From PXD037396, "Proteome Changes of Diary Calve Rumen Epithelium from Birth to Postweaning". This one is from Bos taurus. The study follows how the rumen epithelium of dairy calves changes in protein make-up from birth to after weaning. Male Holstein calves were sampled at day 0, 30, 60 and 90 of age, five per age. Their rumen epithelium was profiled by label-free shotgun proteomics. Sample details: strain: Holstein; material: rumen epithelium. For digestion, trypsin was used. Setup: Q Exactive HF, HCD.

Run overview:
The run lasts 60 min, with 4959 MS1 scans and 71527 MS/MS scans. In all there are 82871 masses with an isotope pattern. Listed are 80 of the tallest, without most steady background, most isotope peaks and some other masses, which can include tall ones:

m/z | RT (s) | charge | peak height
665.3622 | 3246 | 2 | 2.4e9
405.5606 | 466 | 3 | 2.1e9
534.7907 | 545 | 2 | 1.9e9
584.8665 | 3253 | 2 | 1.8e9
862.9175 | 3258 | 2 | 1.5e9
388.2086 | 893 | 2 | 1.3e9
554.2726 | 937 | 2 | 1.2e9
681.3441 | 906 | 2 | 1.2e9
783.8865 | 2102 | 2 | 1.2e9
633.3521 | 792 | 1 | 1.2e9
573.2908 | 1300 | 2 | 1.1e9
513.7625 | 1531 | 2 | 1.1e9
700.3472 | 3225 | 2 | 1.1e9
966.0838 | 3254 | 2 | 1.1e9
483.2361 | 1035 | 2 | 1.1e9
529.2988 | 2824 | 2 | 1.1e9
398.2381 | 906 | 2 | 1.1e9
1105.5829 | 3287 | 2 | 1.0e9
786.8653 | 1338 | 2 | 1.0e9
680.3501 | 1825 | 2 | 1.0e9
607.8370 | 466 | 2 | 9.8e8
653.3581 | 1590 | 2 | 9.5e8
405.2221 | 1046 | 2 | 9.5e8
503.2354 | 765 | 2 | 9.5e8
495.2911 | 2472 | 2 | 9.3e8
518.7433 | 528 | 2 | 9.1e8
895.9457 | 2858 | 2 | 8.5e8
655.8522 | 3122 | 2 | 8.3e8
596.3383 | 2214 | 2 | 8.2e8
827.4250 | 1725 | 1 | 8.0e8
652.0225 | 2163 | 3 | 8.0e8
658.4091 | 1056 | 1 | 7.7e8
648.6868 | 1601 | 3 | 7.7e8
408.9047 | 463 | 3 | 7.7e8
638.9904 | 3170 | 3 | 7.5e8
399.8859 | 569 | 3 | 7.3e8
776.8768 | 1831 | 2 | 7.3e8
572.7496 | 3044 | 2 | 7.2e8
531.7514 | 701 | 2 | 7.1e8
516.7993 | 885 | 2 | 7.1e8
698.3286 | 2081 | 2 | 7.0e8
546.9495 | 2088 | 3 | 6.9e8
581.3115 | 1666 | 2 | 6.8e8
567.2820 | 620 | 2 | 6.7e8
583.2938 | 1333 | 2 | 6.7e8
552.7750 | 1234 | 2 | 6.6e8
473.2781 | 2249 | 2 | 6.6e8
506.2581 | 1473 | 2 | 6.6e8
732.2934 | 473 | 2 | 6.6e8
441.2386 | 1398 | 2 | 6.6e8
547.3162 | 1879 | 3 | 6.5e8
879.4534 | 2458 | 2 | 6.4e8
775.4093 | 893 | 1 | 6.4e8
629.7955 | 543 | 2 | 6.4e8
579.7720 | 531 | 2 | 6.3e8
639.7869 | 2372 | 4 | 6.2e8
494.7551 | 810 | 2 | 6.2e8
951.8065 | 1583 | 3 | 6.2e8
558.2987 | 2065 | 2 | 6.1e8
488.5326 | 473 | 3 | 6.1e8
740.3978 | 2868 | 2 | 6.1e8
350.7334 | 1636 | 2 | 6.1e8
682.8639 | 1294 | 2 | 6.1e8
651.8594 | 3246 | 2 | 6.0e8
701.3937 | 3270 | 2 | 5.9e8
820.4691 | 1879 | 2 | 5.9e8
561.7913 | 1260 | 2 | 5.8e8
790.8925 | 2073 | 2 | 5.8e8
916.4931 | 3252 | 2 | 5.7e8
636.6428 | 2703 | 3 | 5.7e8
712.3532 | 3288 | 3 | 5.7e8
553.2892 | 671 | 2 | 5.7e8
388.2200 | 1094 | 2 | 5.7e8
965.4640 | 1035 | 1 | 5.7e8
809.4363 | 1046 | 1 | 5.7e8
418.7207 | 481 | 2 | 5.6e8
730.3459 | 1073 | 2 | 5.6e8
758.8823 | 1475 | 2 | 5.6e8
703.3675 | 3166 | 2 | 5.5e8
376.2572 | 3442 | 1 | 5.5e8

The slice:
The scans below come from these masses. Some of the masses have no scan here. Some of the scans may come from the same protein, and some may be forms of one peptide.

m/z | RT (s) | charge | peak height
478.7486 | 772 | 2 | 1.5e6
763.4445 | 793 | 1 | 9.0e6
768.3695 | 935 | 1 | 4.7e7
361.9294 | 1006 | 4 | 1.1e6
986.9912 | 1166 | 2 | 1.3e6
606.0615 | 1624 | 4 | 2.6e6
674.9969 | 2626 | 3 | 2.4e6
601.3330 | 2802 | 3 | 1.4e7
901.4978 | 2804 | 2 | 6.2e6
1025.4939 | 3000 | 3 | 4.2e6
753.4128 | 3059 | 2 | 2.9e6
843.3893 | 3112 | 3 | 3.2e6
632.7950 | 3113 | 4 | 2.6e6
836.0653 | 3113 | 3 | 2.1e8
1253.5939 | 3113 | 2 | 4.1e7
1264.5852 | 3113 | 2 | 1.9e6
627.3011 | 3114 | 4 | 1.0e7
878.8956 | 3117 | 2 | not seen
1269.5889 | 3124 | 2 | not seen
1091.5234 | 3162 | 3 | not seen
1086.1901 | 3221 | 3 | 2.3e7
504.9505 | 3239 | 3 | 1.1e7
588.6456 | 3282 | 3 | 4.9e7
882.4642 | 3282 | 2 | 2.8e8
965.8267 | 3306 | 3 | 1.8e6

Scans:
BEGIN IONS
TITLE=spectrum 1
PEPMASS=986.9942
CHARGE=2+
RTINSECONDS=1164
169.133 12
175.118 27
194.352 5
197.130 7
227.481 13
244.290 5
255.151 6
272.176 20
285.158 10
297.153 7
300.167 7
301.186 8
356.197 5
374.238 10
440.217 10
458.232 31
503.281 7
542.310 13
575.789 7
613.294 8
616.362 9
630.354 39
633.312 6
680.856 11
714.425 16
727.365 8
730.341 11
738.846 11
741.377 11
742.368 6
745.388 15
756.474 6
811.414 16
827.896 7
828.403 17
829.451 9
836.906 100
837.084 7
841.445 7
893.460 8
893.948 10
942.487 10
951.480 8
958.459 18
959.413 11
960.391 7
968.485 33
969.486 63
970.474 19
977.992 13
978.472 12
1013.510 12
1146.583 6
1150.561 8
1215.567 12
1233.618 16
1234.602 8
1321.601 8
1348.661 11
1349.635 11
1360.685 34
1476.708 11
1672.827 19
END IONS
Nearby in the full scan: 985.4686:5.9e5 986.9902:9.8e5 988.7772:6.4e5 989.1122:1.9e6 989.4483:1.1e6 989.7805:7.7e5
Potential peptides:
* AAAAAQEPLHNEEVPAAAGR 90%
What each peak is: 175.118 (y1 +R) | 542.310 (y6) | 1013.510 (y10) | 1150.561 (y11 +H) | 575.789 (y11^2+) | 1360.685 (y13 +PL) | 680.856 (y13^2+) | 745.388 (y14^2+ +E) | 951.480 (y19^2+) | 285.158 (b4) | 356.197 (b5 +A) | 613.294 (b7 +QE) | 942.487 (b10-18) | 977.992 (parent-18^2+) | 978.472 (parent-17^2+)
Probably co-isolated: WLPVQDSSTEDKKPGER/2 at m/z 986.49, with 714.425 (y6) | 1146.583 (y10) | 1233.618 (y11) | 1476.708 (y13) | 1672.827 (y15)

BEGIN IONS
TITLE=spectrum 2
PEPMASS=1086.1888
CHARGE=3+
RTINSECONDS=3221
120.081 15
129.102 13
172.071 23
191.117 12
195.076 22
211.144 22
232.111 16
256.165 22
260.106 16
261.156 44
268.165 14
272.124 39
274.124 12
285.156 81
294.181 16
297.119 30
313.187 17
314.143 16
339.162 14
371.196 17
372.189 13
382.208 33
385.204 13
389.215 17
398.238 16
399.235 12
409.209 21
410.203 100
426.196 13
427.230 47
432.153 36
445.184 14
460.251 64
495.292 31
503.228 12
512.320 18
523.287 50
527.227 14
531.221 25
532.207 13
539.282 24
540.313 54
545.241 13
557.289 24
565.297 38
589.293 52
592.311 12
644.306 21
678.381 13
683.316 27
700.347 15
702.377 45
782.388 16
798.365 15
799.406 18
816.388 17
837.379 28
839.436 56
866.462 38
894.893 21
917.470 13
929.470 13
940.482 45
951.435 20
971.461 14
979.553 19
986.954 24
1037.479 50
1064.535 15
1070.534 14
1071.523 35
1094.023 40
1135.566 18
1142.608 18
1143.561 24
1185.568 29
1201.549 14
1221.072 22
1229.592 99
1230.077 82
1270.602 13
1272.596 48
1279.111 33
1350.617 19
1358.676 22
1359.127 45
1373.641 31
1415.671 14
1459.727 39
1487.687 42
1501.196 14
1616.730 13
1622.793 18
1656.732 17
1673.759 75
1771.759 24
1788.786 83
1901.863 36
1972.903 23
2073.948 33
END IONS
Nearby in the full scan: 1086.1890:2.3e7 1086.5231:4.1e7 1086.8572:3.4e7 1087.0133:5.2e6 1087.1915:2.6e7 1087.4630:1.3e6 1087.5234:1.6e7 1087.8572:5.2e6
Potential peptides:
* AAIGNLC[Carbamidomethyl]VGDVITAIDGENTSNMTHLEAQNK 99%
What each peak is: 261.156 (y2 +NK) | 389.215 (y3 +Q) | 460.251 (y4 +A) | 589.293 (y5 +E) | 702.377 (y6 +L) | 839.436 (y7 +H) | 940.482 (y8 +T) | 1071.523 (y9 +M) | 1185.568 (y10 +N) | 1272.596 (y11 +S) | 1373.641 (y12 +T) | 1487.687 (y13 +N) | 1616.730 (y14 +E) | 1673.759 (y15 +G) | 837.379 (y15^2+) | 1788.786 (y16 +D) | 894.893 (y16^2+) | 1901.863 (y17 +I) | 951.435 (y17^2+) | 1972.903 (y18 +A) | 986.954 (y18^2+) | 2073.948 (y19 +T) | 1037.479 (y19^2+) | 1094.023 (y20^2+ +I) | 1143.561 (y21^2+ +V) | 1279.111 (y24^2+ +VGD) | 1359.127 (y25^2+ +C[Carbamidomethyl]) | 1415.671 (y26^2+ +L) | 1501.196 (y28^2+ +GN) | 256.165 (b3 +AAI) | 313.187 (b4 +G) | 427.230 (b5 +N) | 540.313 (b6 +L) | 700.347 (b7 +C[Carbamidomethyl]) | 799.406 (b8 +V) | 971.461 (b10 +GD) | 1070.534 (b11 +V) | 129.102 (y1-18) | 372.189 (y3-17) | 1656.732 (y15-17) | 1771.759 (y16-17) | 1221.072 (y23-17^2+) | 1270.602 (y24-17^2+) | 1350.617 (y25-17^2+) | 410.203 (b5-17) | 523.287 (b6-17) | 683.316 (b7-17) | 782.388 (b8-17) | 399.235 (a5) | 512.320 (a6) | 172.071 (int. GN) | 232.111 (int. C[Carbamidomethyl]V-28) | 260.106 (int. C[Carbamidomethyl]V) | 272.124 (int. VGD) | 274.124 (int. LC[Carbamidomethyl]) | 285.156 (int. IGN) | 314.143 (int. AQN) | 398.238 (int. IGNL) | 432.153 (int. C[Carbamidomethyl]VGD) | 445.184 (int. GNLC[Carbamidomethyl])
Probably co-isolated: FADDTYTESYISTIGVDFK/2 at m/z 1086.51, with 294.181 (y2) | 409.209 (y3) | 565.297 (y5) | 678.381 (y6) | 866.462 (y8) | 1142.608 (y10) | 1358.676 (y12) | 1459.727 (y13) | 1622.793 (y14)

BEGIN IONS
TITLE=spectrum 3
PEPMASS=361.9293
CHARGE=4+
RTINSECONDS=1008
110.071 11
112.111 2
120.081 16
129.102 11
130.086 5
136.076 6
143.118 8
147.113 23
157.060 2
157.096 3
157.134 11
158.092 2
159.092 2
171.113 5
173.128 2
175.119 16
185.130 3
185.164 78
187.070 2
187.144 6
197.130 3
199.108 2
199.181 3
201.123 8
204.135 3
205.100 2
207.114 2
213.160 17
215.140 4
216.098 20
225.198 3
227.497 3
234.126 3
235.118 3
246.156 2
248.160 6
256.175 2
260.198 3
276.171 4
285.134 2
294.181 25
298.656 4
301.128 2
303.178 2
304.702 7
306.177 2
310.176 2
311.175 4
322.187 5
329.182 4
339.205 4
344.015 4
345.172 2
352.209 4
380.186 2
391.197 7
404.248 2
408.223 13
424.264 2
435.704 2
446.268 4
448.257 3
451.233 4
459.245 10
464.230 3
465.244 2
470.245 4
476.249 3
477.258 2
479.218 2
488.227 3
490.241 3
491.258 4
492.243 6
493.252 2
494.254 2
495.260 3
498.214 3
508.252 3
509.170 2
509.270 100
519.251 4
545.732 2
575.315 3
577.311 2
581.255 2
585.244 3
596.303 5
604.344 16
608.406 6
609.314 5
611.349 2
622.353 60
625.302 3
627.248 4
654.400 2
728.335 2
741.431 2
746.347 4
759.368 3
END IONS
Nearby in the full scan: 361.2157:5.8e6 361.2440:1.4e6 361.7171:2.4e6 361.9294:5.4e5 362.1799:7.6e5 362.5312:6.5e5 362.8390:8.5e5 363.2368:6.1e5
Potential peptides:
* AVIADSEYHHFR 90%
What each peak is: 175.119 (y1 +R) | 322.187 (y2 +F) | 459.245 (y3 +H) | 596.303 (y4 +H) | 298.656 (y4^2+) | 759.368 (y5 +Y) | 380.186 (y5^2+) | 488.227 (y7^2+ +SE) | 545.732 (y8^2+ +D) | 581.255 (y9^2+ +A) | 171.113 (b2 +AV) | 158.092 (y1-17) | 435.704 (y6-18^2+) | 479.218 (y7-18^2+) | 143.118 (a2) | 110.071 (imm(H)) | 120.081 (imm(F)) | 136.076 (imm(Y))

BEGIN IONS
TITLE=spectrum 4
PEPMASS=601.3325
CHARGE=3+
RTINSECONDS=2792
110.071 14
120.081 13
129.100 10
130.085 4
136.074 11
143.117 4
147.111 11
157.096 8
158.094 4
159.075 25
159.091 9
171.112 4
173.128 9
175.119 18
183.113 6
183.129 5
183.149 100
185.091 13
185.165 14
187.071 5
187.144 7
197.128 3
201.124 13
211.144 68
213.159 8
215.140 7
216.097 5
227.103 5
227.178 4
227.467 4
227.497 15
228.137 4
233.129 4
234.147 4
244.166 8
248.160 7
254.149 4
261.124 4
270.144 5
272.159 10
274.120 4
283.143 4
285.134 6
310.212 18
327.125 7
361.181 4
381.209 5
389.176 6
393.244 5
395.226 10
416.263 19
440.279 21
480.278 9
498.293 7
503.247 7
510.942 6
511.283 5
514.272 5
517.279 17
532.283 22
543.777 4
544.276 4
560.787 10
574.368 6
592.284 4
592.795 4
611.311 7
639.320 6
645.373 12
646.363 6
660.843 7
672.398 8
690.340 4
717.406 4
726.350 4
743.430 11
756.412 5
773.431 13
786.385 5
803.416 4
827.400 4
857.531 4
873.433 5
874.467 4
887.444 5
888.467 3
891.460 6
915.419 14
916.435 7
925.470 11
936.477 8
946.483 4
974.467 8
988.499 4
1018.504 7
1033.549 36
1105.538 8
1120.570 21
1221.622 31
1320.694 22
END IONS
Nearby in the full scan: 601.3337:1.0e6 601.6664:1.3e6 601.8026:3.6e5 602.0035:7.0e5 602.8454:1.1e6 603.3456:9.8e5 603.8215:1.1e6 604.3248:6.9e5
Potential peptides:
* TGIPIVTSPYQIHFTK 99%
What each peak is: 147.111 (y1 +K) | 248.160 (y2 +T) | 395.226 (y3 +F) | 532.283 (y4 +H) | 645.373 (y5 +I) | 773.431 (y6 +Q) | 936.477 (y7 +Y) | 1033.549 (y8 +P) | 517.279 (y8^2+) | 1120.570 (y9 +S) | 560.787 (y9^2+) | 1221.622 (y10 +T) | 611.311 (y10^2+) | 1320.694 (y11 +V) | 660.843 (y11^2+) | 717.406 (y12^2+ +I) | 510.942 (y13^3+ +P) | 159.075 (b2 +TG) | 272.159 (b3 +I) | 129.100 (y1-18) | 130.085 (y1-17) | 514.272 (y4-18) | 756.412 (y6-17) | 254.149 (b3-18) | 244.166 (a3) | 310.212 (int. PIV) | 498.293 (int. PIVTS) | 639.320 (int. PYQIH) | 786.385 (int. PYQIHF) | 110.071 (imm(H)) | 120.081 (imm(F)) | 136.074 (imm(Y))

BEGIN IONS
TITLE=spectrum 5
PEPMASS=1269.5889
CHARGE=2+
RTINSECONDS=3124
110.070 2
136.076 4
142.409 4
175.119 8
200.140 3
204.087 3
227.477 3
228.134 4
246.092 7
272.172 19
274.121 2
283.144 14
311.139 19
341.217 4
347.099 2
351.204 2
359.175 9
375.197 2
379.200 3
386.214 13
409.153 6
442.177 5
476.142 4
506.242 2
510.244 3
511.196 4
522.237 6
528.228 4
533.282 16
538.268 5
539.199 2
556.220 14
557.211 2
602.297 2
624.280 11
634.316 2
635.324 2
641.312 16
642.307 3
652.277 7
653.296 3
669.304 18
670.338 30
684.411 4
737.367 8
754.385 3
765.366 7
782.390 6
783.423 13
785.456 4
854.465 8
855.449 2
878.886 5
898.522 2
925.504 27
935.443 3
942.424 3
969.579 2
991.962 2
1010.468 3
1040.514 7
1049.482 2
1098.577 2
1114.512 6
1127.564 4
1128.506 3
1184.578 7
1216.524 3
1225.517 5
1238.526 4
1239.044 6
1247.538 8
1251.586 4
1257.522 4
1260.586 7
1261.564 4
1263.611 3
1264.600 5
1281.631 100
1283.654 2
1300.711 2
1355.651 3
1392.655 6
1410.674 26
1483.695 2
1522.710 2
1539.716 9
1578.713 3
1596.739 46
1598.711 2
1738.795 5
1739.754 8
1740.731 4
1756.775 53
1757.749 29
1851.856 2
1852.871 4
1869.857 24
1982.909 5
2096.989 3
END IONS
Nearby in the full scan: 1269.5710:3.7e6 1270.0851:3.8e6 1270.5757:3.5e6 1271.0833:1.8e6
Potential peptides:
* FYMNLLC[Carbamidomethyl]GEEPGSDAALHFNPR 90%
What each peak is: 175.119 (y1 +R) | 272.172 (y2 +P) | 386.214 (y3 +N) | 533.282 (y4 +F) | 670.338 (y5 +H) | 783.423 (y6 +L) | 854.465 (y7 +A) | 925.504 (y8 +A) | 1040.514 (y9 +D) | 1127.564 (y10 +S) | 1184.578 (y11 +G) | 1281.631 (y12 +P) | 641.312 (y12^2+) | 1410.674 (y13 +E) | 1539.716 (y14 +E) | 1596.739 (y15 +G) | 1756.775 (y16 +C[Carbamidomethyl]) | 878.886 (y16^2+) | 1869.857 (y17 +L) | 935.443 (y17^2+) | 1982.909 (y18 +L) | 991.962 (y18^2+) | 2096.989 (y19 +N) | 1114.512 (y20^2+ +M) | 311.139 (b2 +FY) | 442.177 (b3 +M) | 556.220 (b4 +N) | 669.304 (b5 +L) | 782.390 (b6 +L) | 942.424 (b7 +C[Carbamidomethyl]) | 1257.522 (b10 +GEE) | 1263.611 (y12-18) | 1264.600 (y12-17) | 1392.655 (y13-18) | 1522.710 (y14-17) | 1578.713 (y15-18) | 1739.754 (y16-17) | 1851.856 (y17-18) | 539.199 (b4-17) | 652.277 (b5-17) | 765.366 (b6-17) | 283.144 (a2) | 528.228 (a4) | 1260.586 (parent-18^2+) | 200.140 (int. NL-28) | 228.134 (int. NL) | 246.092 (int. MN) | 274.121 (int. LC[Carbamidomethyl]) | 341.217 (int. NLL) | 347.099 (int. C[Carbamidomethyl]GE) | 359.175 (int. MNL) | 409.153 (int. YMN) | 476.142 (int. C[Carbamidomethyl]GEE) | 522.237 (int. YMNL) | 110.070 (imm(H)) | 136.076 (imm(Y)) | 1852.871 (y17-18 M+1)

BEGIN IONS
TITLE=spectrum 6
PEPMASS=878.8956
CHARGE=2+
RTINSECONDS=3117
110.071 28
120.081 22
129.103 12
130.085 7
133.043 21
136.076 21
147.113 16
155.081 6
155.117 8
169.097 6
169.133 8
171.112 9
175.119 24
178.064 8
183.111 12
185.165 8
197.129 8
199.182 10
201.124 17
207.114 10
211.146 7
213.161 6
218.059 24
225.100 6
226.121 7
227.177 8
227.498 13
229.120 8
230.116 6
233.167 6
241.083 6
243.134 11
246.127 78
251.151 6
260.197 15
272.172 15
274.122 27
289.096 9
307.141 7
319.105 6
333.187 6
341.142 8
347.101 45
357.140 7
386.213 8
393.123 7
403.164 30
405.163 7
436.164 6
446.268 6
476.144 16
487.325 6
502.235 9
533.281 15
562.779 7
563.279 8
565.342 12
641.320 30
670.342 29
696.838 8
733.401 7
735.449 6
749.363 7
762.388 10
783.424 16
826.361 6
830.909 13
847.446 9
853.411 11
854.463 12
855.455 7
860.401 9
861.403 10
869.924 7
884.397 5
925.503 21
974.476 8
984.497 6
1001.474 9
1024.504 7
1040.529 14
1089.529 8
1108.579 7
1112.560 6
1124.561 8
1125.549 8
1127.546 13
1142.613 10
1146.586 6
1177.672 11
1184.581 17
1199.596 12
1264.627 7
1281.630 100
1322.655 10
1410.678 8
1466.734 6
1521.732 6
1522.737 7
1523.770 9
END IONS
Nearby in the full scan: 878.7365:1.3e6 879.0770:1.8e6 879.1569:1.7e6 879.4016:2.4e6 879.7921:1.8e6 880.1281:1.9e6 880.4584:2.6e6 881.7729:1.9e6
Against scan 5, the neutral mass is about 781.39 Da lighter. The peaks in common include that scan's y7, y8, y9, y10, y11, y12, y12^2+ and y13. Moved by the same mass: scan 5's b10 to 476.144 (b4 here).
Potential peptides:
* C[Carbamidomethyl]GEEPGSDAALHFNPR 90%
What each peak is: 175.119 (y1 +R) | 272.172 (y2 +P) | 386.213 (y3 +N) | 533.281 (y4 +F) | 670.342 (y5 +H) | 783.424 (y6 +L) | 854.463 (y7 +A) | 925.503 (y8 +A) | 1040.529 (y9 +D) | 1127.546 (y10 +S) | 1184.581 (y11 +G) | 1281.630 (y12 +P) | 641.320 (y12^2+) | 1410.678 (y13 +E) | 218.059 (b2 +C[Carbamidomethyl]G) | 347.101 (b3 +E) | 476.144 (b4 +E) | 696.838 (y13-18^2+) | 133.043 (a1) | 319.105 (a3) | 155.081 (int. PG) | 251.151 (int. LH) | 357.140 (int. PGSD) | 110.071 (imm(H)) | 120.081 (imm(F))

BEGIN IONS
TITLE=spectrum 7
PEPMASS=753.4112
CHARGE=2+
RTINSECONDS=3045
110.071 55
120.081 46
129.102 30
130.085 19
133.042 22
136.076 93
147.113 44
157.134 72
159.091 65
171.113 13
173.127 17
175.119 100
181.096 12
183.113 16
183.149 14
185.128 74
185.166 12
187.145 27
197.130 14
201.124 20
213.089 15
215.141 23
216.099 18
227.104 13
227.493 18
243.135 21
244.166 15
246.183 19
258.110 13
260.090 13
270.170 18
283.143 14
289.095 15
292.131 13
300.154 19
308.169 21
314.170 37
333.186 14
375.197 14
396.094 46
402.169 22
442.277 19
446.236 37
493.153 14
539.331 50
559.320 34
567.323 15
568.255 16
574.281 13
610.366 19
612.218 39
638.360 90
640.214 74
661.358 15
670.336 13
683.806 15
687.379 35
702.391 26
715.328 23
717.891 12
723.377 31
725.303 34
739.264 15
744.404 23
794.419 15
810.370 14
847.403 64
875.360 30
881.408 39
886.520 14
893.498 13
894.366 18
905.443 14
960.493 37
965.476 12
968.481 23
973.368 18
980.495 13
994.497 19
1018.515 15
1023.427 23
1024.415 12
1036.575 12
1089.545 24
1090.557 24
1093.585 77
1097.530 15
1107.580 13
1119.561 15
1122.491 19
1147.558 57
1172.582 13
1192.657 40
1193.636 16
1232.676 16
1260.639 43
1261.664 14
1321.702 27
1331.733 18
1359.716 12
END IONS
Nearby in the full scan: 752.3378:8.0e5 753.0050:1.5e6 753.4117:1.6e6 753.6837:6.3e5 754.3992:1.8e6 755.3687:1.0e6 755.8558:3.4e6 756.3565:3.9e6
Potential peptides:
* ALEVGGDLQLELVK plus a sodium ion in place of a proton (+21.982 Da), site not determined 90%
What each peak is: 147.113 (y1 +K) | 246.183 (y2 +V) | 1036.575 (y9) | 1093.585 (y10 +G) | 1192.657 (y11 +V) | 1321.702 (y12 +E) | 661.358 (y12^2+) | 717.891 (y13^2+ +L) | 185.128 (b2 +AL) | 314.170 (b3 +E) | 905.443 (b9) | 1018.515 (b10 +L) | 1147.558 (b11 +E) | 1260.639 (b12 +L) | 1359.716 (b13 +V) | 129.102 (y1-18) | 130.085 (y1-17) | 157.134 (a2) | 1119.561 (a11) | 744.404 (parent-18^2+)

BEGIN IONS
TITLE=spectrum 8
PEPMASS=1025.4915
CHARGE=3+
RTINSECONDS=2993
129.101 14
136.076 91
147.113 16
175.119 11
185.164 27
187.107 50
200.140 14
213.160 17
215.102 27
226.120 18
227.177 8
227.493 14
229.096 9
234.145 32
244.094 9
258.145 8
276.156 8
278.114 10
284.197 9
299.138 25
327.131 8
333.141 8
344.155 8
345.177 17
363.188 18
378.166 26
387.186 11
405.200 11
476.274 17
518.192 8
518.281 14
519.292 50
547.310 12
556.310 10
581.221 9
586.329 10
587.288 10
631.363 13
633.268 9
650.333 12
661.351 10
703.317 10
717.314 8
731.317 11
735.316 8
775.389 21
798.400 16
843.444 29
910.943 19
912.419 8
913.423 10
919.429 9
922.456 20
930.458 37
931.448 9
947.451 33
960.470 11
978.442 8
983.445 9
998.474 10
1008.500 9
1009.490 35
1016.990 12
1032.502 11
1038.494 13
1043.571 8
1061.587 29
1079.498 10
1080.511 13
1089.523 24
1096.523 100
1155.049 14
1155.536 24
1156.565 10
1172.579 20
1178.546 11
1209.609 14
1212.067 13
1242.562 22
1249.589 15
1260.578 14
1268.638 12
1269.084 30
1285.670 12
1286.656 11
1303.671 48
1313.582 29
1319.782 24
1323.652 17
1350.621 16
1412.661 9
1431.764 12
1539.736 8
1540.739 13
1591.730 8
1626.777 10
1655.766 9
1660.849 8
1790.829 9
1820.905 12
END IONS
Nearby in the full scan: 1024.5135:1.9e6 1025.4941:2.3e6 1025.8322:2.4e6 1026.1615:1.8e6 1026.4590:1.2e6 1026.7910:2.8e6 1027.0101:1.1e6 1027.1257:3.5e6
Potential peptides:
* VITNQYNNPAGLYSSENISSFNNALESK 99%
What each peak is: 147.113 (y1 +K) | 234.145 (y2 +S) | 363.188 (y3 +E) | 476.274 (y4 +L) | 547.310 (y5 +A) | 661.351 (y6 +N) | 775.389 (y7 +N) | 922.456 (y8 +F) | 1009.490 (y9 +S) | 1096.523 (y10 +S) | 1209.609 (y11 +I) | 1323.652 (y12 +N) | 1539.736 (y14 +SE) | 1626.777 (y15 +S) | 1178.546 (y22^2+) | 213.160 (b2 +VI) | 556.310 (b5 +TNQ) | 947.451 (b8 +YNN) | 1172.579 (b11 +PAG) | 1285.670 (b12 +L) | 129.101 (y1-18) | 345.177 (y3-18) | 1079.498 (y10-17) | 1155.536 (b11-17) | 1268.638 (b12-17) | 185.164 (a2) | 226.120 (int. PAG) | 344.155 (int. TNQ) | 136.076 (imm(Y)) | 1540.739 (y14 M+1)

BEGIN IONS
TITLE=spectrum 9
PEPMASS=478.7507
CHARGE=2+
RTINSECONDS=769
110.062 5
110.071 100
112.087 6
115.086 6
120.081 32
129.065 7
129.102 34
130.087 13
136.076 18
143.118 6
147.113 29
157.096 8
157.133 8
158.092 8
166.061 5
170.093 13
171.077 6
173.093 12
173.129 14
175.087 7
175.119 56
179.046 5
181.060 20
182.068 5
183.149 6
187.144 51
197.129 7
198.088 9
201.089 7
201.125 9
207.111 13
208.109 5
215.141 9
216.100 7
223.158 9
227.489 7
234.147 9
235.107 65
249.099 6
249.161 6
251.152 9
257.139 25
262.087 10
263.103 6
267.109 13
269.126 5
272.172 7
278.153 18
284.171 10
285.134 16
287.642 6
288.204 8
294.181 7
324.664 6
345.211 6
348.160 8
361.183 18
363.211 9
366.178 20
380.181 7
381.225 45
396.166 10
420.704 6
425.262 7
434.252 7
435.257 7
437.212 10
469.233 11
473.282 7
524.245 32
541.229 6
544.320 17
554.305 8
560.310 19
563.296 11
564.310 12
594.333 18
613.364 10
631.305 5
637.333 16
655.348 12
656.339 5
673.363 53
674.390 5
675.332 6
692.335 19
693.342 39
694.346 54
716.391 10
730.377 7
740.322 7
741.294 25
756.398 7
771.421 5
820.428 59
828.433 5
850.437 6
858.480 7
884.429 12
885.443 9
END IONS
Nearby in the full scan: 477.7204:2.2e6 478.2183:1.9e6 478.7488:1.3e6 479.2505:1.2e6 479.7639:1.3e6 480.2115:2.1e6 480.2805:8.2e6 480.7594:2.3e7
Potential peptides:
* AGSFNVPHK 99%
What each peak is: 147.113 (y1 +K) | 284.171 (y2 +H) | 381.225 (y3 +P) | 594.333 (y5 +NV) | 828.433 (y7 +SF) | 885.443 (y8 +G) | 129.065 (b2 +AG) | 216.100 (b3 +S) | 129.102 (y1-18) | 130.087 (y1-17) | 363.211 (y3-18) | 198.088 (b3-18) | 110.071 (imm(H)) | 120.081 (imm(F))
Probably co-isolated: HLADHGQLSGIQR/3 at m/z 477.92, with 175.119 (y1) | 251.152 (b2) | 437.212 (b4) | 473.282 (y4) | 560.310 (y5) | 858.480 (y8)

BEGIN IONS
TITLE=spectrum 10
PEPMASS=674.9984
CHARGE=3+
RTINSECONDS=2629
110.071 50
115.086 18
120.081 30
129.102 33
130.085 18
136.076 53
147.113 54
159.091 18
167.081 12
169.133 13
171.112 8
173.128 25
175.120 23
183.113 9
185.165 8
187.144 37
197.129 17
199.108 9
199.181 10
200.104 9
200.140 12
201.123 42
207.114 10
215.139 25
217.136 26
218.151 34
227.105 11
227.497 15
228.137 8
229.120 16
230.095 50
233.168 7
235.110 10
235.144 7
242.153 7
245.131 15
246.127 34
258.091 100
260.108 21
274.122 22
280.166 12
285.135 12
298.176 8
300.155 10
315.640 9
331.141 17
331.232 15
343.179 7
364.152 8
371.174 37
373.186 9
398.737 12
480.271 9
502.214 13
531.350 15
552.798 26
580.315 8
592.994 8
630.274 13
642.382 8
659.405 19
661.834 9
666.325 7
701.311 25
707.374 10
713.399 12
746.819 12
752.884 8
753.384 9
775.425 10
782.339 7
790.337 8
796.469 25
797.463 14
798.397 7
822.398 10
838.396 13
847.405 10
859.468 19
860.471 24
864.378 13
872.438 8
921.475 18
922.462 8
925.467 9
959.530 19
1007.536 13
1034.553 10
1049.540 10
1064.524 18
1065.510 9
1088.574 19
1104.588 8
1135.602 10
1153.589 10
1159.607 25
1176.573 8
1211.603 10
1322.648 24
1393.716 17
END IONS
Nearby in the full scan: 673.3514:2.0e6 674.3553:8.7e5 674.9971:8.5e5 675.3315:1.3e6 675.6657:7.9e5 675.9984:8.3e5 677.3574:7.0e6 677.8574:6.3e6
Potential peptides:
* PC[Carbamidomethyl]IMQAYAEYHQSILAK 99%
What each peak is: 147.113 (y1 +K) | 218.151 (y2 +A) | 331.232 (y3 +L) | 531.350 (y5 +SI) | 659.405 (y6 +Q) | 796.469 (y7 +H) | 398.737 (y7^2+) | 959.530 (y8 +Y) | 480.271 (y8^2+) | 1088.574 (y9 +E) | 1159.607 (y10 +A) | 580.315 (y10^2+) | 661.834 (y11^2+ +Y) | 1393.716 (y12 +A) | 258.091 (b2 +PC[Carbamidomethyl]) | 371.174 (b3 +I) | 502.214 (b4 +M) | 630.274 (b5 +Q) | 701.311 (b6 +A) | 864.378 (b7 +Y) | 746.819 (b12^2+) | 790.337 (b13^2+ +S) | 129.102 (y1-18) | 130.085 (y1-17) | 200.140 (y2-18) | 201.123 (y2-17) | 642.382 (y6-17) | 752.884 (y13-17^2+) | 230.095 (a2) | 343.179 (a3) | 200.104 (int. QA) | 217.136 (int. IM-28) | 245.131 (int. IM) | 246.127 (int. C[Carbamidomethyl]I-28) | 260.108 (int. MQ) | 274.122 (int. C[Carbamidomethyl]I) | 331.141 (int. MQA) | 364.152 (int. YAE) | 110.071 (imm(H)) | 136.076 (imm(Y)) | 753.384 (y13-17^2+ M+1)

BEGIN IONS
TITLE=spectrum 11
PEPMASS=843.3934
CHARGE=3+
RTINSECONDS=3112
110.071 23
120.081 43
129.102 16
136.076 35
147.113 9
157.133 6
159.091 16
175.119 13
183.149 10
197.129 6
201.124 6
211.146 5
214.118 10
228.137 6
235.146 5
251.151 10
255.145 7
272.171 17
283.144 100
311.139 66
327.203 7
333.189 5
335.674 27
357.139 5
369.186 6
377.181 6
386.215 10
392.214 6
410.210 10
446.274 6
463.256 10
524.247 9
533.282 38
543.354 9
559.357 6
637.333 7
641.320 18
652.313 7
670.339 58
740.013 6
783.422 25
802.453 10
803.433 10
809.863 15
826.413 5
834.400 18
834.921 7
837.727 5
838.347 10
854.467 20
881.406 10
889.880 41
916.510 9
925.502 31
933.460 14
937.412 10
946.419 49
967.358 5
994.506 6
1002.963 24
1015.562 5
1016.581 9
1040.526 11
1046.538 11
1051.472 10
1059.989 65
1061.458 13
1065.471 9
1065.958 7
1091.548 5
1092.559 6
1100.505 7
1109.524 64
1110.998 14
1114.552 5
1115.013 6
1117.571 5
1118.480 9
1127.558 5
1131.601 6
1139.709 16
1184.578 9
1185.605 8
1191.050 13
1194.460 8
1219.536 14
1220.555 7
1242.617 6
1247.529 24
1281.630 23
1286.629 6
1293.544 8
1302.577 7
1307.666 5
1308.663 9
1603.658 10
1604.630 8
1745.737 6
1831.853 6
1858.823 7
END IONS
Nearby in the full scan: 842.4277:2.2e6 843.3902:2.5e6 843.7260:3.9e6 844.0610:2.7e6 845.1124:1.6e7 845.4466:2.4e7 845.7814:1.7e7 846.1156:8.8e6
Against scan 6, the neutral mass is about 771.38 Da heavier. The peaks in common include scan 6's y6, y7, y8, y9, y10, y11, y12 and y12^2+. Shifted by that mass: that scan's b4 to 1247.529 (b10 here).
Potential peptides:
* FYVNLLC[Carbamidomethyl]GEEPGSDAALHFNPR with a sodium ion in place of a proton (+21.982 Da) (unlocalised) 90%
What each peak is: 175.119 (y1 +R) | 272.171 (y2 +P) | 386.215 (y3 +N) | 533.282 (y4 +F) | 670.339 (y5 +H) | 335.674 (y5^2+) | 783.422 (y6 +L) | 392.214 (y6^2+) | 854.467 (y7 +A) | 925.502 (y8 +A) | 463.256 (y8^2+) | 1040.526 (y9 +D) | 1127.558 (y10 +S) | 1184.578 (y11 +G) | 1281.630 (y12 +P) | 641.320 (y12^2+) | 809.863 (y15^2+ +GEE[Cation:Na]) | 889.880 (y16^2+ +C[Carbamidomethyl]) | 946.419 (y17^2+ +L) | 1002.963 (y18^2+ +L) | 1059.989 (y19^2+ +N) | 1109.524 (y20^2+ +V) | 740.013 (y20^3+) | 1191.050 (y21^2+ +Y) | 311.139 (b2 +FY) | 410.210 (b3 +V) | 524.247 (b4 +N) | 637.333 (b5 +L) | 1247.529 (b10) | 1603.658 (b14) | 1745.737 (b16 +AA) | 1858.823 (b17 +L) | 255.145 (y2-17) | 369.186 (y3-17) | 937.412 (y17-18^2+) | 1051.472 (y19-17^2+) | 1100.505 (y20-18^2+) | 283.144 (a2) | 1219.536 (a10) | 214.118 (int. VN) | 251.151 (int. LH) | 327.203 (int. VNL) | 357.139 (int. PGSD) | 377.181 (int. YVN) | 110.071 (imm(H)) | 120.081 (imm(F)) | 136.076 (imm(Y))

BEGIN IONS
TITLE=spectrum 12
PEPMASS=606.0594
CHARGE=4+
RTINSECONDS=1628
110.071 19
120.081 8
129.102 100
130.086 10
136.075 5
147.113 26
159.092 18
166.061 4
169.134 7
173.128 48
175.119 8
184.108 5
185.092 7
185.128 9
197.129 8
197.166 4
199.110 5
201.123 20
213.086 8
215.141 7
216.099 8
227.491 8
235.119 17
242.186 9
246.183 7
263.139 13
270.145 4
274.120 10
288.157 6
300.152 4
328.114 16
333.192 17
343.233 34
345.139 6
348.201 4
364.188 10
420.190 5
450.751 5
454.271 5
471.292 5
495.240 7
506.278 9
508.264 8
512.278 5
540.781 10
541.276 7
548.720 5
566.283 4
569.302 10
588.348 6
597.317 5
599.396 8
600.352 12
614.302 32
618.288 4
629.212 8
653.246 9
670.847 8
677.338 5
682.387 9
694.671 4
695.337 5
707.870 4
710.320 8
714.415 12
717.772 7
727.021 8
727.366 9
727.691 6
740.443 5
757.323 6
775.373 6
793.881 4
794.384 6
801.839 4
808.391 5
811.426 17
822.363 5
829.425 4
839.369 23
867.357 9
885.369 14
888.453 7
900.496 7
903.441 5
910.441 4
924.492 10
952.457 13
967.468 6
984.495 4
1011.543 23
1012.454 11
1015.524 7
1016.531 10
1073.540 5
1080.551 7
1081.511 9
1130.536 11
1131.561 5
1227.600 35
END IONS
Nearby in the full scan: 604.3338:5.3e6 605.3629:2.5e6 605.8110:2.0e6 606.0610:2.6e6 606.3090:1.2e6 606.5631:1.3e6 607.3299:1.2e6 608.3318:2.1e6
Potential peptides:
* IKPHLM[Oxidation]SQELPDDWDKQPVK selected as M+1 90%
What each peak is: 147.113 (y1 +K) | 246.183 (y2 +V) | 343.233 (y3 +P) | 471.292 (y4 +Q) | 599.396 (y5 +K) | 714.415 (y6 +D) | 900.496 (y7 +W) | 450.751 (y7^2+) | 1015.524 (y8 +D) | 508.264 (y8^2+) | 1130.536 (y9 +D) | 1227.600 (y10 +P) | 614.302 (y10^2+) | 670.847 (y11^2+ +L) | 694.671 (y17^3+) | 727.021 (y18^3+ +P) | 242.186 (b2 +IK) | 197.129 (b5^3+ +PHL) | 1080.551 (b9) | 540.781 (b9^2+) | 597.317 (b10^2+ +L) | 129.102 (y1-18) | 130.086 (y1-17) | 454.271 (y4-17) | 1081.511 (y18-17^2+) | 328.114 (int. PDD) | 345.139 (int. SQE) | 348.201 (int. PHL) | 495.240 (int. PHLM[Oxidation]) | 110.071 (imm(H)) | 159.092 (imm(W)) | 1016.531 (y8 M+1)

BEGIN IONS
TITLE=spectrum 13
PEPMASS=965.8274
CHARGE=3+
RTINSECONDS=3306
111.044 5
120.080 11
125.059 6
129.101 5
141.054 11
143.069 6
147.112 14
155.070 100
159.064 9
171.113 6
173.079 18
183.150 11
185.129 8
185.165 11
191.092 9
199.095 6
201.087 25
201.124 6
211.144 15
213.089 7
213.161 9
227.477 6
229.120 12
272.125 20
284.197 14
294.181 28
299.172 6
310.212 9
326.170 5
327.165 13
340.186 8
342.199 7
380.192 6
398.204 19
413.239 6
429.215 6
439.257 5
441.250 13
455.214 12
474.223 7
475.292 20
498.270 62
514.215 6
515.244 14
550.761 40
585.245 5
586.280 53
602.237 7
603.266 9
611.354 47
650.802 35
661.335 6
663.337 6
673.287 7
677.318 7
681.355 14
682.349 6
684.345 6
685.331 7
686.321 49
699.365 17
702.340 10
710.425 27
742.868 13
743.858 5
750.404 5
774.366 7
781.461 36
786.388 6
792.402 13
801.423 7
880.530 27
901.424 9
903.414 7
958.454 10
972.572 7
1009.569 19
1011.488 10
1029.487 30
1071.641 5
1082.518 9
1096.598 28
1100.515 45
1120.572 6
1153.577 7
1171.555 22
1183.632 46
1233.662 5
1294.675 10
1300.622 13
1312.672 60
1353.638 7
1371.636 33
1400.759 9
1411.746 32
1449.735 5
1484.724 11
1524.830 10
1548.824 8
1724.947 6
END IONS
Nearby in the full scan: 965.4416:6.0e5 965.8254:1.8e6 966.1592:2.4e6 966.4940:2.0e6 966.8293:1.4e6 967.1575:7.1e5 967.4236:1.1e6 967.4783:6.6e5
Potential peptides:
* TGPAASTLSDGAAAEALVESSEVAVIGFFK 99%
What each peak is: 147.112 (y1 +K) | 294.181 (y2 +F) | 441.250 (y3 +F) | 498.270 (y4 +G) | 611.354 (y5 +I) | 710.425 (y6 +V) | 781.461 (y7 +A) | 880.530 (y8 +V) | 1009.569 (y9 +E) | 1096.598 (y10 +S) | 1183.632 (y11 +S) | 1312.672 (y12 +E) | 1411.746 (y13 +V) | 1524.830 (y14 +L) | 327.165 (b4) | 398.204 (b5 +A) | 586.280 (b7 +ST) | 699.365 (b8 +L) | 786.388 (b9 +S) | 901.424 (b10 +D) | 958.454 (b11 +G) | 1029.487 (b12 +A) | 1100.515 (b13 +A) | 1171.555 (b14 +A) | 1371.636 (b16 +EA) | 1484.724 (b17 +L) | 129.101 (y1-18) | 1294.675 (y12-18) | 380.192 (b5-18) | 681.355 (b8-18) | 1011.488 (b12-18) | 1082.518 (b13-18) | 1353.638 (b16-18) | 299.172 (a4) | 171.113 (int. VA) | 185.129 (int. AL) | 185.165 (int. LV-28) | 201.087 (int. AE) | 201.124 (int. LS) | 213.161 (int. LV) | 272.125 (int. AAE) | 284.197 (int. ALV) | 342.199 (int. LVE) | 413.239 (int. EALV) | 120.080 (imm(F))

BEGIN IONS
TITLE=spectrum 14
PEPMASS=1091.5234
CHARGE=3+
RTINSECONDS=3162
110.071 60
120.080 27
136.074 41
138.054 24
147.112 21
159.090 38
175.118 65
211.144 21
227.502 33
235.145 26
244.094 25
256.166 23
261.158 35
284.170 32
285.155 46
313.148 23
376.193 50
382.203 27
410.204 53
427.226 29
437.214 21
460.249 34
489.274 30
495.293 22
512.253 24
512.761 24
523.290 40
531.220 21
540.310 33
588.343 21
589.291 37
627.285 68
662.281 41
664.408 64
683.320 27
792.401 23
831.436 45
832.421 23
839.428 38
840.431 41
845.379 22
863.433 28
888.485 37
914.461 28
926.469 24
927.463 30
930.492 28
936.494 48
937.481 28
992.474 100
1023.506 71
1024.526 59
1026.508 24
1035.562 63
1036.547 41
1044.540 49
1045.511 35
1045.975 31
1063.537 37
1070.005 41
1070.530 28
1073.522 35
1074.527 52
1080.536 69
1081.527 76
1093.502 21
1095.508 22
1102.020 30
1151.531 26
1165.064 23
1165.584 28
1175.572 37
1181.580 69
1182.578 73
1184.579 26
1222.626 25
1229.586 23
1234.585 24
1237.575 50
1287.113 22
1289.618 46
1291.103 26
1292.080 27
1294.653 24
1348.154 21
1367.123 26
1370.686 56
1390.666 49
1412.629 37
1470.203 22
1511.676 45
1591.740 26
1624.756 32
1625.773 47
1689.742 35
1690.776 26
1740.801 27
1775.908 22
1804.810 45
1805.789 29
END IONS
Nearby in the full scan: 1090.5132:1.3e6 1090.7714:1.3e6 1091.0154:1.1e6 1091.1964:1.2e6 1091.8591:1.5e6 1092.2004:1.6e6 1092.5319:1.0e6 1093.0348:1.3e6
Relative to scan 2, this peptide measures about 16.00 Da heavier. Recurring here: scan 2's b3, b5, b6, b11, y2, y4, y5 and y7. Moved by the same mass, divided by the ion's charge: scan 2's y15 to 1689.742, y15^2+ to 845.379, y16 to 1804.810, y20^2+ to 1102.020, y24^2+ to 1287.113.
Potential peptides:
* AAIGNLC[Carbamidomethyl]VGDVITAIDGENTSNM[Oxidation]THLEAQNK 90%
What each peak is: 147.112 (y1 +K) | 261.158 (y2 +N) | 460.249 (y4 +AQ) | 589.291 (y5 +E) | 839.428 (y7 +HL) | 1689.742 (y15) | 845.379 (y15^2+) | 1804.810 (y16 +D) | 1102.020 (y20^2+) | 1151.531 (y21^2+ +V) | 1237.575 (y23^2+ +GD) | 1287.113 (y24^2+ +V) | 1367.123 (y25^2+ +C[Carbamidomethyl]) | 256.166 (b3 +AAI) | 427.226 (b5 +GN) | 540.310 (b6 +L) | 1070.530 (b11) | 1093.502 (y20-17^2+) | 410.204 (b5-17) | 523.290 (b6-17) | 683.320 (b7-17) | 1165.584 (b12-18) | 285.155 (int. IGN) | 110.071 (imm(H))
Probably co-isolated: LNDHFPLVVWQTGSGTQTNMNVNEVISNR/3 at m/z 1090.87, with 175.118 (y1) | 376.193 (y3) | 489.274 (y4) | 588.343 (y5) | 627.285 (b5) | 930.492 (y8) | 936.494 (b8) | 1035.562 (b9) | 1044.540 (y9) | 1289.618 (y11) | 1390.666 (y12)

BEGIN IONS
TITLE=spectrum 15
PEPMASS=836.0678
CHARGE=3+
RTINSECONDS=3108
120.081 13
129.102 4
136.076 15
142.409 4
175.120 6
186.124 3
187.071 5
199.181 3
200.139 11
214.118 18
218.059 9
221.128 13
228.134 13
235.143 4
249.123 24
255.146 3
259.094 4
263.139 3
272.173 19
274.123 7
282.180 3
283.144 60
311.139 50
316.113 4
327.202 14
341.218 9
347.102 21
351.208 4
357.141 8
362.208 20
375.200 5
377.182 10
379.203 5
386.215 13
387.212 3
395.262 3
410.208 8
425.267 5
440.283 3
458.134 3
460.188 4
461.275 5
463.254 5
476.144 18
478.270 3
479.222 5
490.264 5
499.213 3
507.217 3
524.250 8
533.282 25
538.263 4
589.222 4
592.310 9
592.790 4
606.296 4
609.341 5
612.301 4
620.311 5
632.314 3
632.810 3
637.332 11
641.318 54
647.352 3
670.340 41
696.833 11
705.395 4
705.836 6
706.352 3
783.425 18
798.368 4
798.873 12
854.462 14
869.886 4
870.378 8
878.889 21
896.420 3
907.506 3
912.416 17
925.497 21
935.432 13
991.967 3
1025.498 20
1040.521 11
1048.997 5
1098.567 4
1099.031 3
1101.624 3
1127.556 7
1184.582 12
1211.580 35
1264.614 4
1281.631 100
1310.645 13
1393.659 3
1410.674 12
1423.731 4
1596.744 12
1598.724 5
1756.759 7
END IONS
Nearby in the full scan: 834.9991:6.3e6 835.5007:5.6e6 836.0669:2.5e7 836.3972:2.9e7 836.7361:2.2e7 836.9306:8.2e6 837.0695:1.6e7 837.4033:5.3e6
Compared with scan 11, the neutral mass is about 21.98 Da lighter. The peaks in common include scan 11's y7, y8, y8^2+, y9, y10, y11, y12 and y12^2+. Moved by the same mass, divided by the ion's charge: scan 11's y15^2+ to 798.873, y16^2+ to 878.889, y17^2+ to 935.432, y18^2+ to 991.967, y19^2+ to 1048.997.
Potential peptides:
* FYVNLLC[Carbamidomethyl]GEEPGSDAALHFNPR 99%
What each peak is: 175.120 (y1 +R) | 272.173 (y2 +P) | 386.215 (y3 +N) | 533.282 (y4 +F) | 670.340 (y5 +H) | 783.425 (y6 +L) | 854.462 (y7 +A) | 925.497 (y8 +A) | 463.254 (y8^2+) | 1040.521 (y9 +D) | 1127.556 (y10 +S) | 1184.582 (y11 +G) | 592.790 (y11^2+) | 1281.631 (y12 +P) | 641.318 (y12^2+) | 1410.674 (y13 +E) | 705.836 (y13^2+) | 1596.744 (y15 +GE) | 798.873 (y15^2+) | 1756.759 (y16 +C[Carbamidomethyl]) | 878.889 (y16^2+) | 935.432 (y17^2+ +L) | 991.967 (y18^2+ +L) | 1048.997 (y19^2+ +N) | 311.139 (b2 +FY) | 410.208 (b3 +V) | 524.250 (b4 +N) | 637.332 (b5 +L) | 255.146 (y2-17) | 1264.614 (y12-17) | 632.314 (y12-18^2+) | 632.810 (y12-17^2+) | 1393.659 (y13-17) | 696.833 (y13-18^2+) | 869.886 (y16-18^2+) | 870.378 (y16-17^2+) | 507.217 (b4-17) | 620.311 (b5-17) | 283.144 (a2) | 609.341 (a5) | 186.124 (int. VN-28) | 187.071 (int. GE) | 200.139 (int. NL-28) | 214.118 (int. VN) | 218.059 (int. C[Carbamidomethyl]G) | 228.134 (int. NL) | 235.143 (int. YV-28) | 259.094 (int. EE) | 263.139 (int. YV) | 274.123 (int. LC[Carbamidomethyl]) | 316.113 (int. GEE) | 327.202 (int. VNL) | 341.218 (int. NLL) | 347.102 (int. C[Carbamidomethyl]GE) | 357.141 (int. PGSD) | 377.182 (int. YVN) | 440.283 (int. VNLL) | 460.188 (int. LC[Carbamidomethyl]GE) | 476.144 (int. C[Carbamidomethyl]GEE) | 490.264 (int. YVNL) | 499.213 (int. PGSDAA) | 120.081 (imm(F)) | 136.076 (imm(Y))

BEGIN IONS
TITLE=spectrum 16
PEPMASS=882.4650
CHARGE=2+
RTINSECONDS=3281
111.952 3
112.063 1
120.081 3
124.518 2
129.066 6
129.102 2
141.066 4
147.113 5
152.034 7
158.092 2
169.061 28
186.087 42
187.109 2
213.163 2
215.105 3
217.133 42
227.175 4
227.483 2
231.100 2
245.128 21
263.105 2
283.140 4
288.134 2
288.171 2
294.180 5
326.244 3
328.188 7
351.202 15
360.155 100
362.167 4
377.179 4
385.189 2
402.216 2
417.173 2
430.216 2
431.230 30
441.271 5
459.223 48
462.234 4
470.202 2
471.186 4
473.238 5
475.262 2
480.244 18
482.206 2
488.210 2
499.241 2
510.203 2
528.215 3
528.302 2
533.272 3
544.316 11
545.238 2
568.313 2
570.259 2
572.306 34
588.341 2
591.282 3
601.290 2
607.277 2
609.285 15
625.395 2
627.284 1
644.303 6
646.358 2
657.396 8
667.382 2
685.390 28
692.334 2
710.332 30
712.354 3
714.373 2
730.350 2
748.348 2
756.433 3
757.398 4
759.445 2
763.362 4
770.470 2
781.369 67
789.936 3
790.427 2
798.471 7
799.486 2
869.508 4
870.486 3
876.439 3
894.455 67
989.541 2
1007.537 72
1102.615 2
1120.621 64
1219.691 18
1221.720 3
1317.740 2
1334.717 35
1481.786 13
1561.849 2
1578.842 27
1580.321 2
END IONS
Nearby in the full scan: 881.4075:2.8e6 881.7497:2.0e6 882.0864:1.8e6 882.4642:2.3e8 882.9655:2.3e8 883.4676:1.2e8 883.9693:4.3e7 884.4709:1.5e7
Potential peptides:
* GQPFDVLLIATEEGFK 99%
What each peak is: 147.113 (y1 +K) | 294.180 (y2 +F) | 351.202 (y3 +G) | 480.244 (y4 +E) | 609.285 (y5 +E) | 710.332 (y6 +T) | 781.369 (y7 +A) | 894.455 (y8 +I) | 1007.537 (y9 +L) | 1120.621 (y10 +L) | 1219.691 (y11 +V) | 1334.717 (y12 +D) | 1481.786 (y13 +F) | 1578.842 (y14 +P) | 186.087 (b2 +GQ) | 283.140 (b3 +P) | 545.238 (b5 +FD) | 644.303 (b6 +V) | 129.102 (y1-18) | 462.234 (y4-18) | 591.282 (y5-18) | 763.362 (y7-18) | 876.439 (y8-18) | 1102.615 (y10-18) | 169.061 (b2-17) | 528.215 (b5-17) | 158.092 (a2) | 217.133 (int. PF-28) | 227.175 (int. LL) | 245.128 (int. PF) | 326.244 (int. VLL) | 328.188 (int. DVL) | 360.155 (int. PFD) | 362.167 (int. FDV) | 441.271 (int. DVLL) | 459.223 (int. PFDV) | 488.210 (int. QPFD) | 572.306 (int. PFDVL) | 685.390 (int. PFDVLL) | 120.081 (imm(F))

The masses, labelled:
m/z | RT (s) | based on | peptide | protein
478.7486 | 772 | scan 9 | AGSFNVPHK | LGALS7
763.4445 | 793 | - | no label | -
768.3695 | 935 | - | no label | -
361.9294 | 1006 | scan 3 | AVIADSEYHHFR | LGALS7
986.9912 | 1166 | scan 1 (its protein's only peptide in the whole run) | AAAAAQEPLHNEEVPAAAGR | DDRGK1 (rests on one peptide)
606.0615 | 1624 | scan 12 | IKPHLM[Oxidation]SQELPDDWDKQPVK selected as M+1 | P4HB
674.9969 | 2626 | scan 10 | PC[Carbamidomethyl]IMQAYAEYHQSILAK | PDCD6IP
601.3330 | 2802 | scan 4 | TGIPIVTSPYQIHFTK | C3
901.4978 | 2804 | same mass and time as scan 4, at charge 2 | TGIPIVTSPYQIHFTK | C3
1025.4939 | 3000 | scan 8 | VITNQYNNPAGLYSSENISSFNNALESK | PDLIM1
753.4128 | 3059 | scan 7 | ALEVGGDLQLELVK + a sodium ion in place of a proton (+21.982 Da) (site open) | LGALS7
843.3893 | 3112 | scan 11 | FYVNLLC[Carbamidomethyl]GEEPGSDAALHFNPR, carrying a sodium ion in place of a proton (+21.982 Da) at an undetermined site | LGALS7
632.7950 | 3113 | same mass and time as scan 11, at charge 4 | FYVNLLC[Carbamidomethyl]GEEPGSDAALHFNPR + a sodium ion in place of a proton (+21.982 Da) (site open) | LGALS7
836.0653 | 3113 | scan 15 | FYVNLLC[Carbamidomethyl]GEEPGSDAALHFNPR | LGALS7
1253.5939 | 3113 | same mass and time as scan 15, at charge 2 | FYVNLLC[Carbamidomethyl]GEEPGSDAALHFNPR | LGALS7
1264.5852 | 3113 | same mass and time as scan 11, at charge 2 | FYVNLLC[Carbamidomethyl]GEEPGSDAALHFNPR + a sodium ion in place of a proton (+21.982 Da) (site open) | LGALS7
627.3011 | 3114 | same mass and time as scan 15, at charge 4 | FYVNLLC[Carbamidomethyl]GEEPGSDAALHFNPR | LGALS7
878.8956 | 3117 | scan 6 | C[Carbamidomethyl]GEEPGSDAALHFNPR | LGALS7
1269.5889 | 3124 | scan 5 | FYMNLLC[Carbamidomethyl]GEEPGSDAALHFNPR | a variant or close relative of LGALS7
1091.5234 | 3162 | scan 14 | AAIGNLC[Carbamidomethyl]VGDVITAIDGENTSNM[Oxidation]THLEAQNK | PDLIM1
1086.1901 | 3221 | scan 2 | AAIGNLC[Carbamidomethyl]VGDVITAIDGENTSNMTHLEAQNK | PDLIM1
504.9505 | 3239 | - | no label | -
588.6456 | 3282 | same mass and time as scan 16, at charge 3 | GQPFDVLLIATEEGFK | LGALS7
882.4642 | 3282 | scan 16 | GQPFDVLLIATEEGFK | LGALS7
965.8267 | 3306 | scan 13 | TGPAASTLSDGAAAEALVESSEVAVIGFFK | P4HB

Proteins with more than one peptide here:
- Scans 2, 8 and 14: 2 peptides of PDZ and LIM domain protein 1 (PDLIM1, Q5E9E1). These scans cover residues 39-69 and 139-166 of its 328 residues.
- Scans 3, 5, 6, 7, 9, 11, 15 and 16: 7 peptides of Galectin (LGALS7, A0A3Q1MTP5) or of its close relatives.
- Scans 12 and 13: 2 peptides of Protein disulfide-isomerase (P4HB, P05307). These scans cover residues 135-164 and 353-372 of its 510 residues.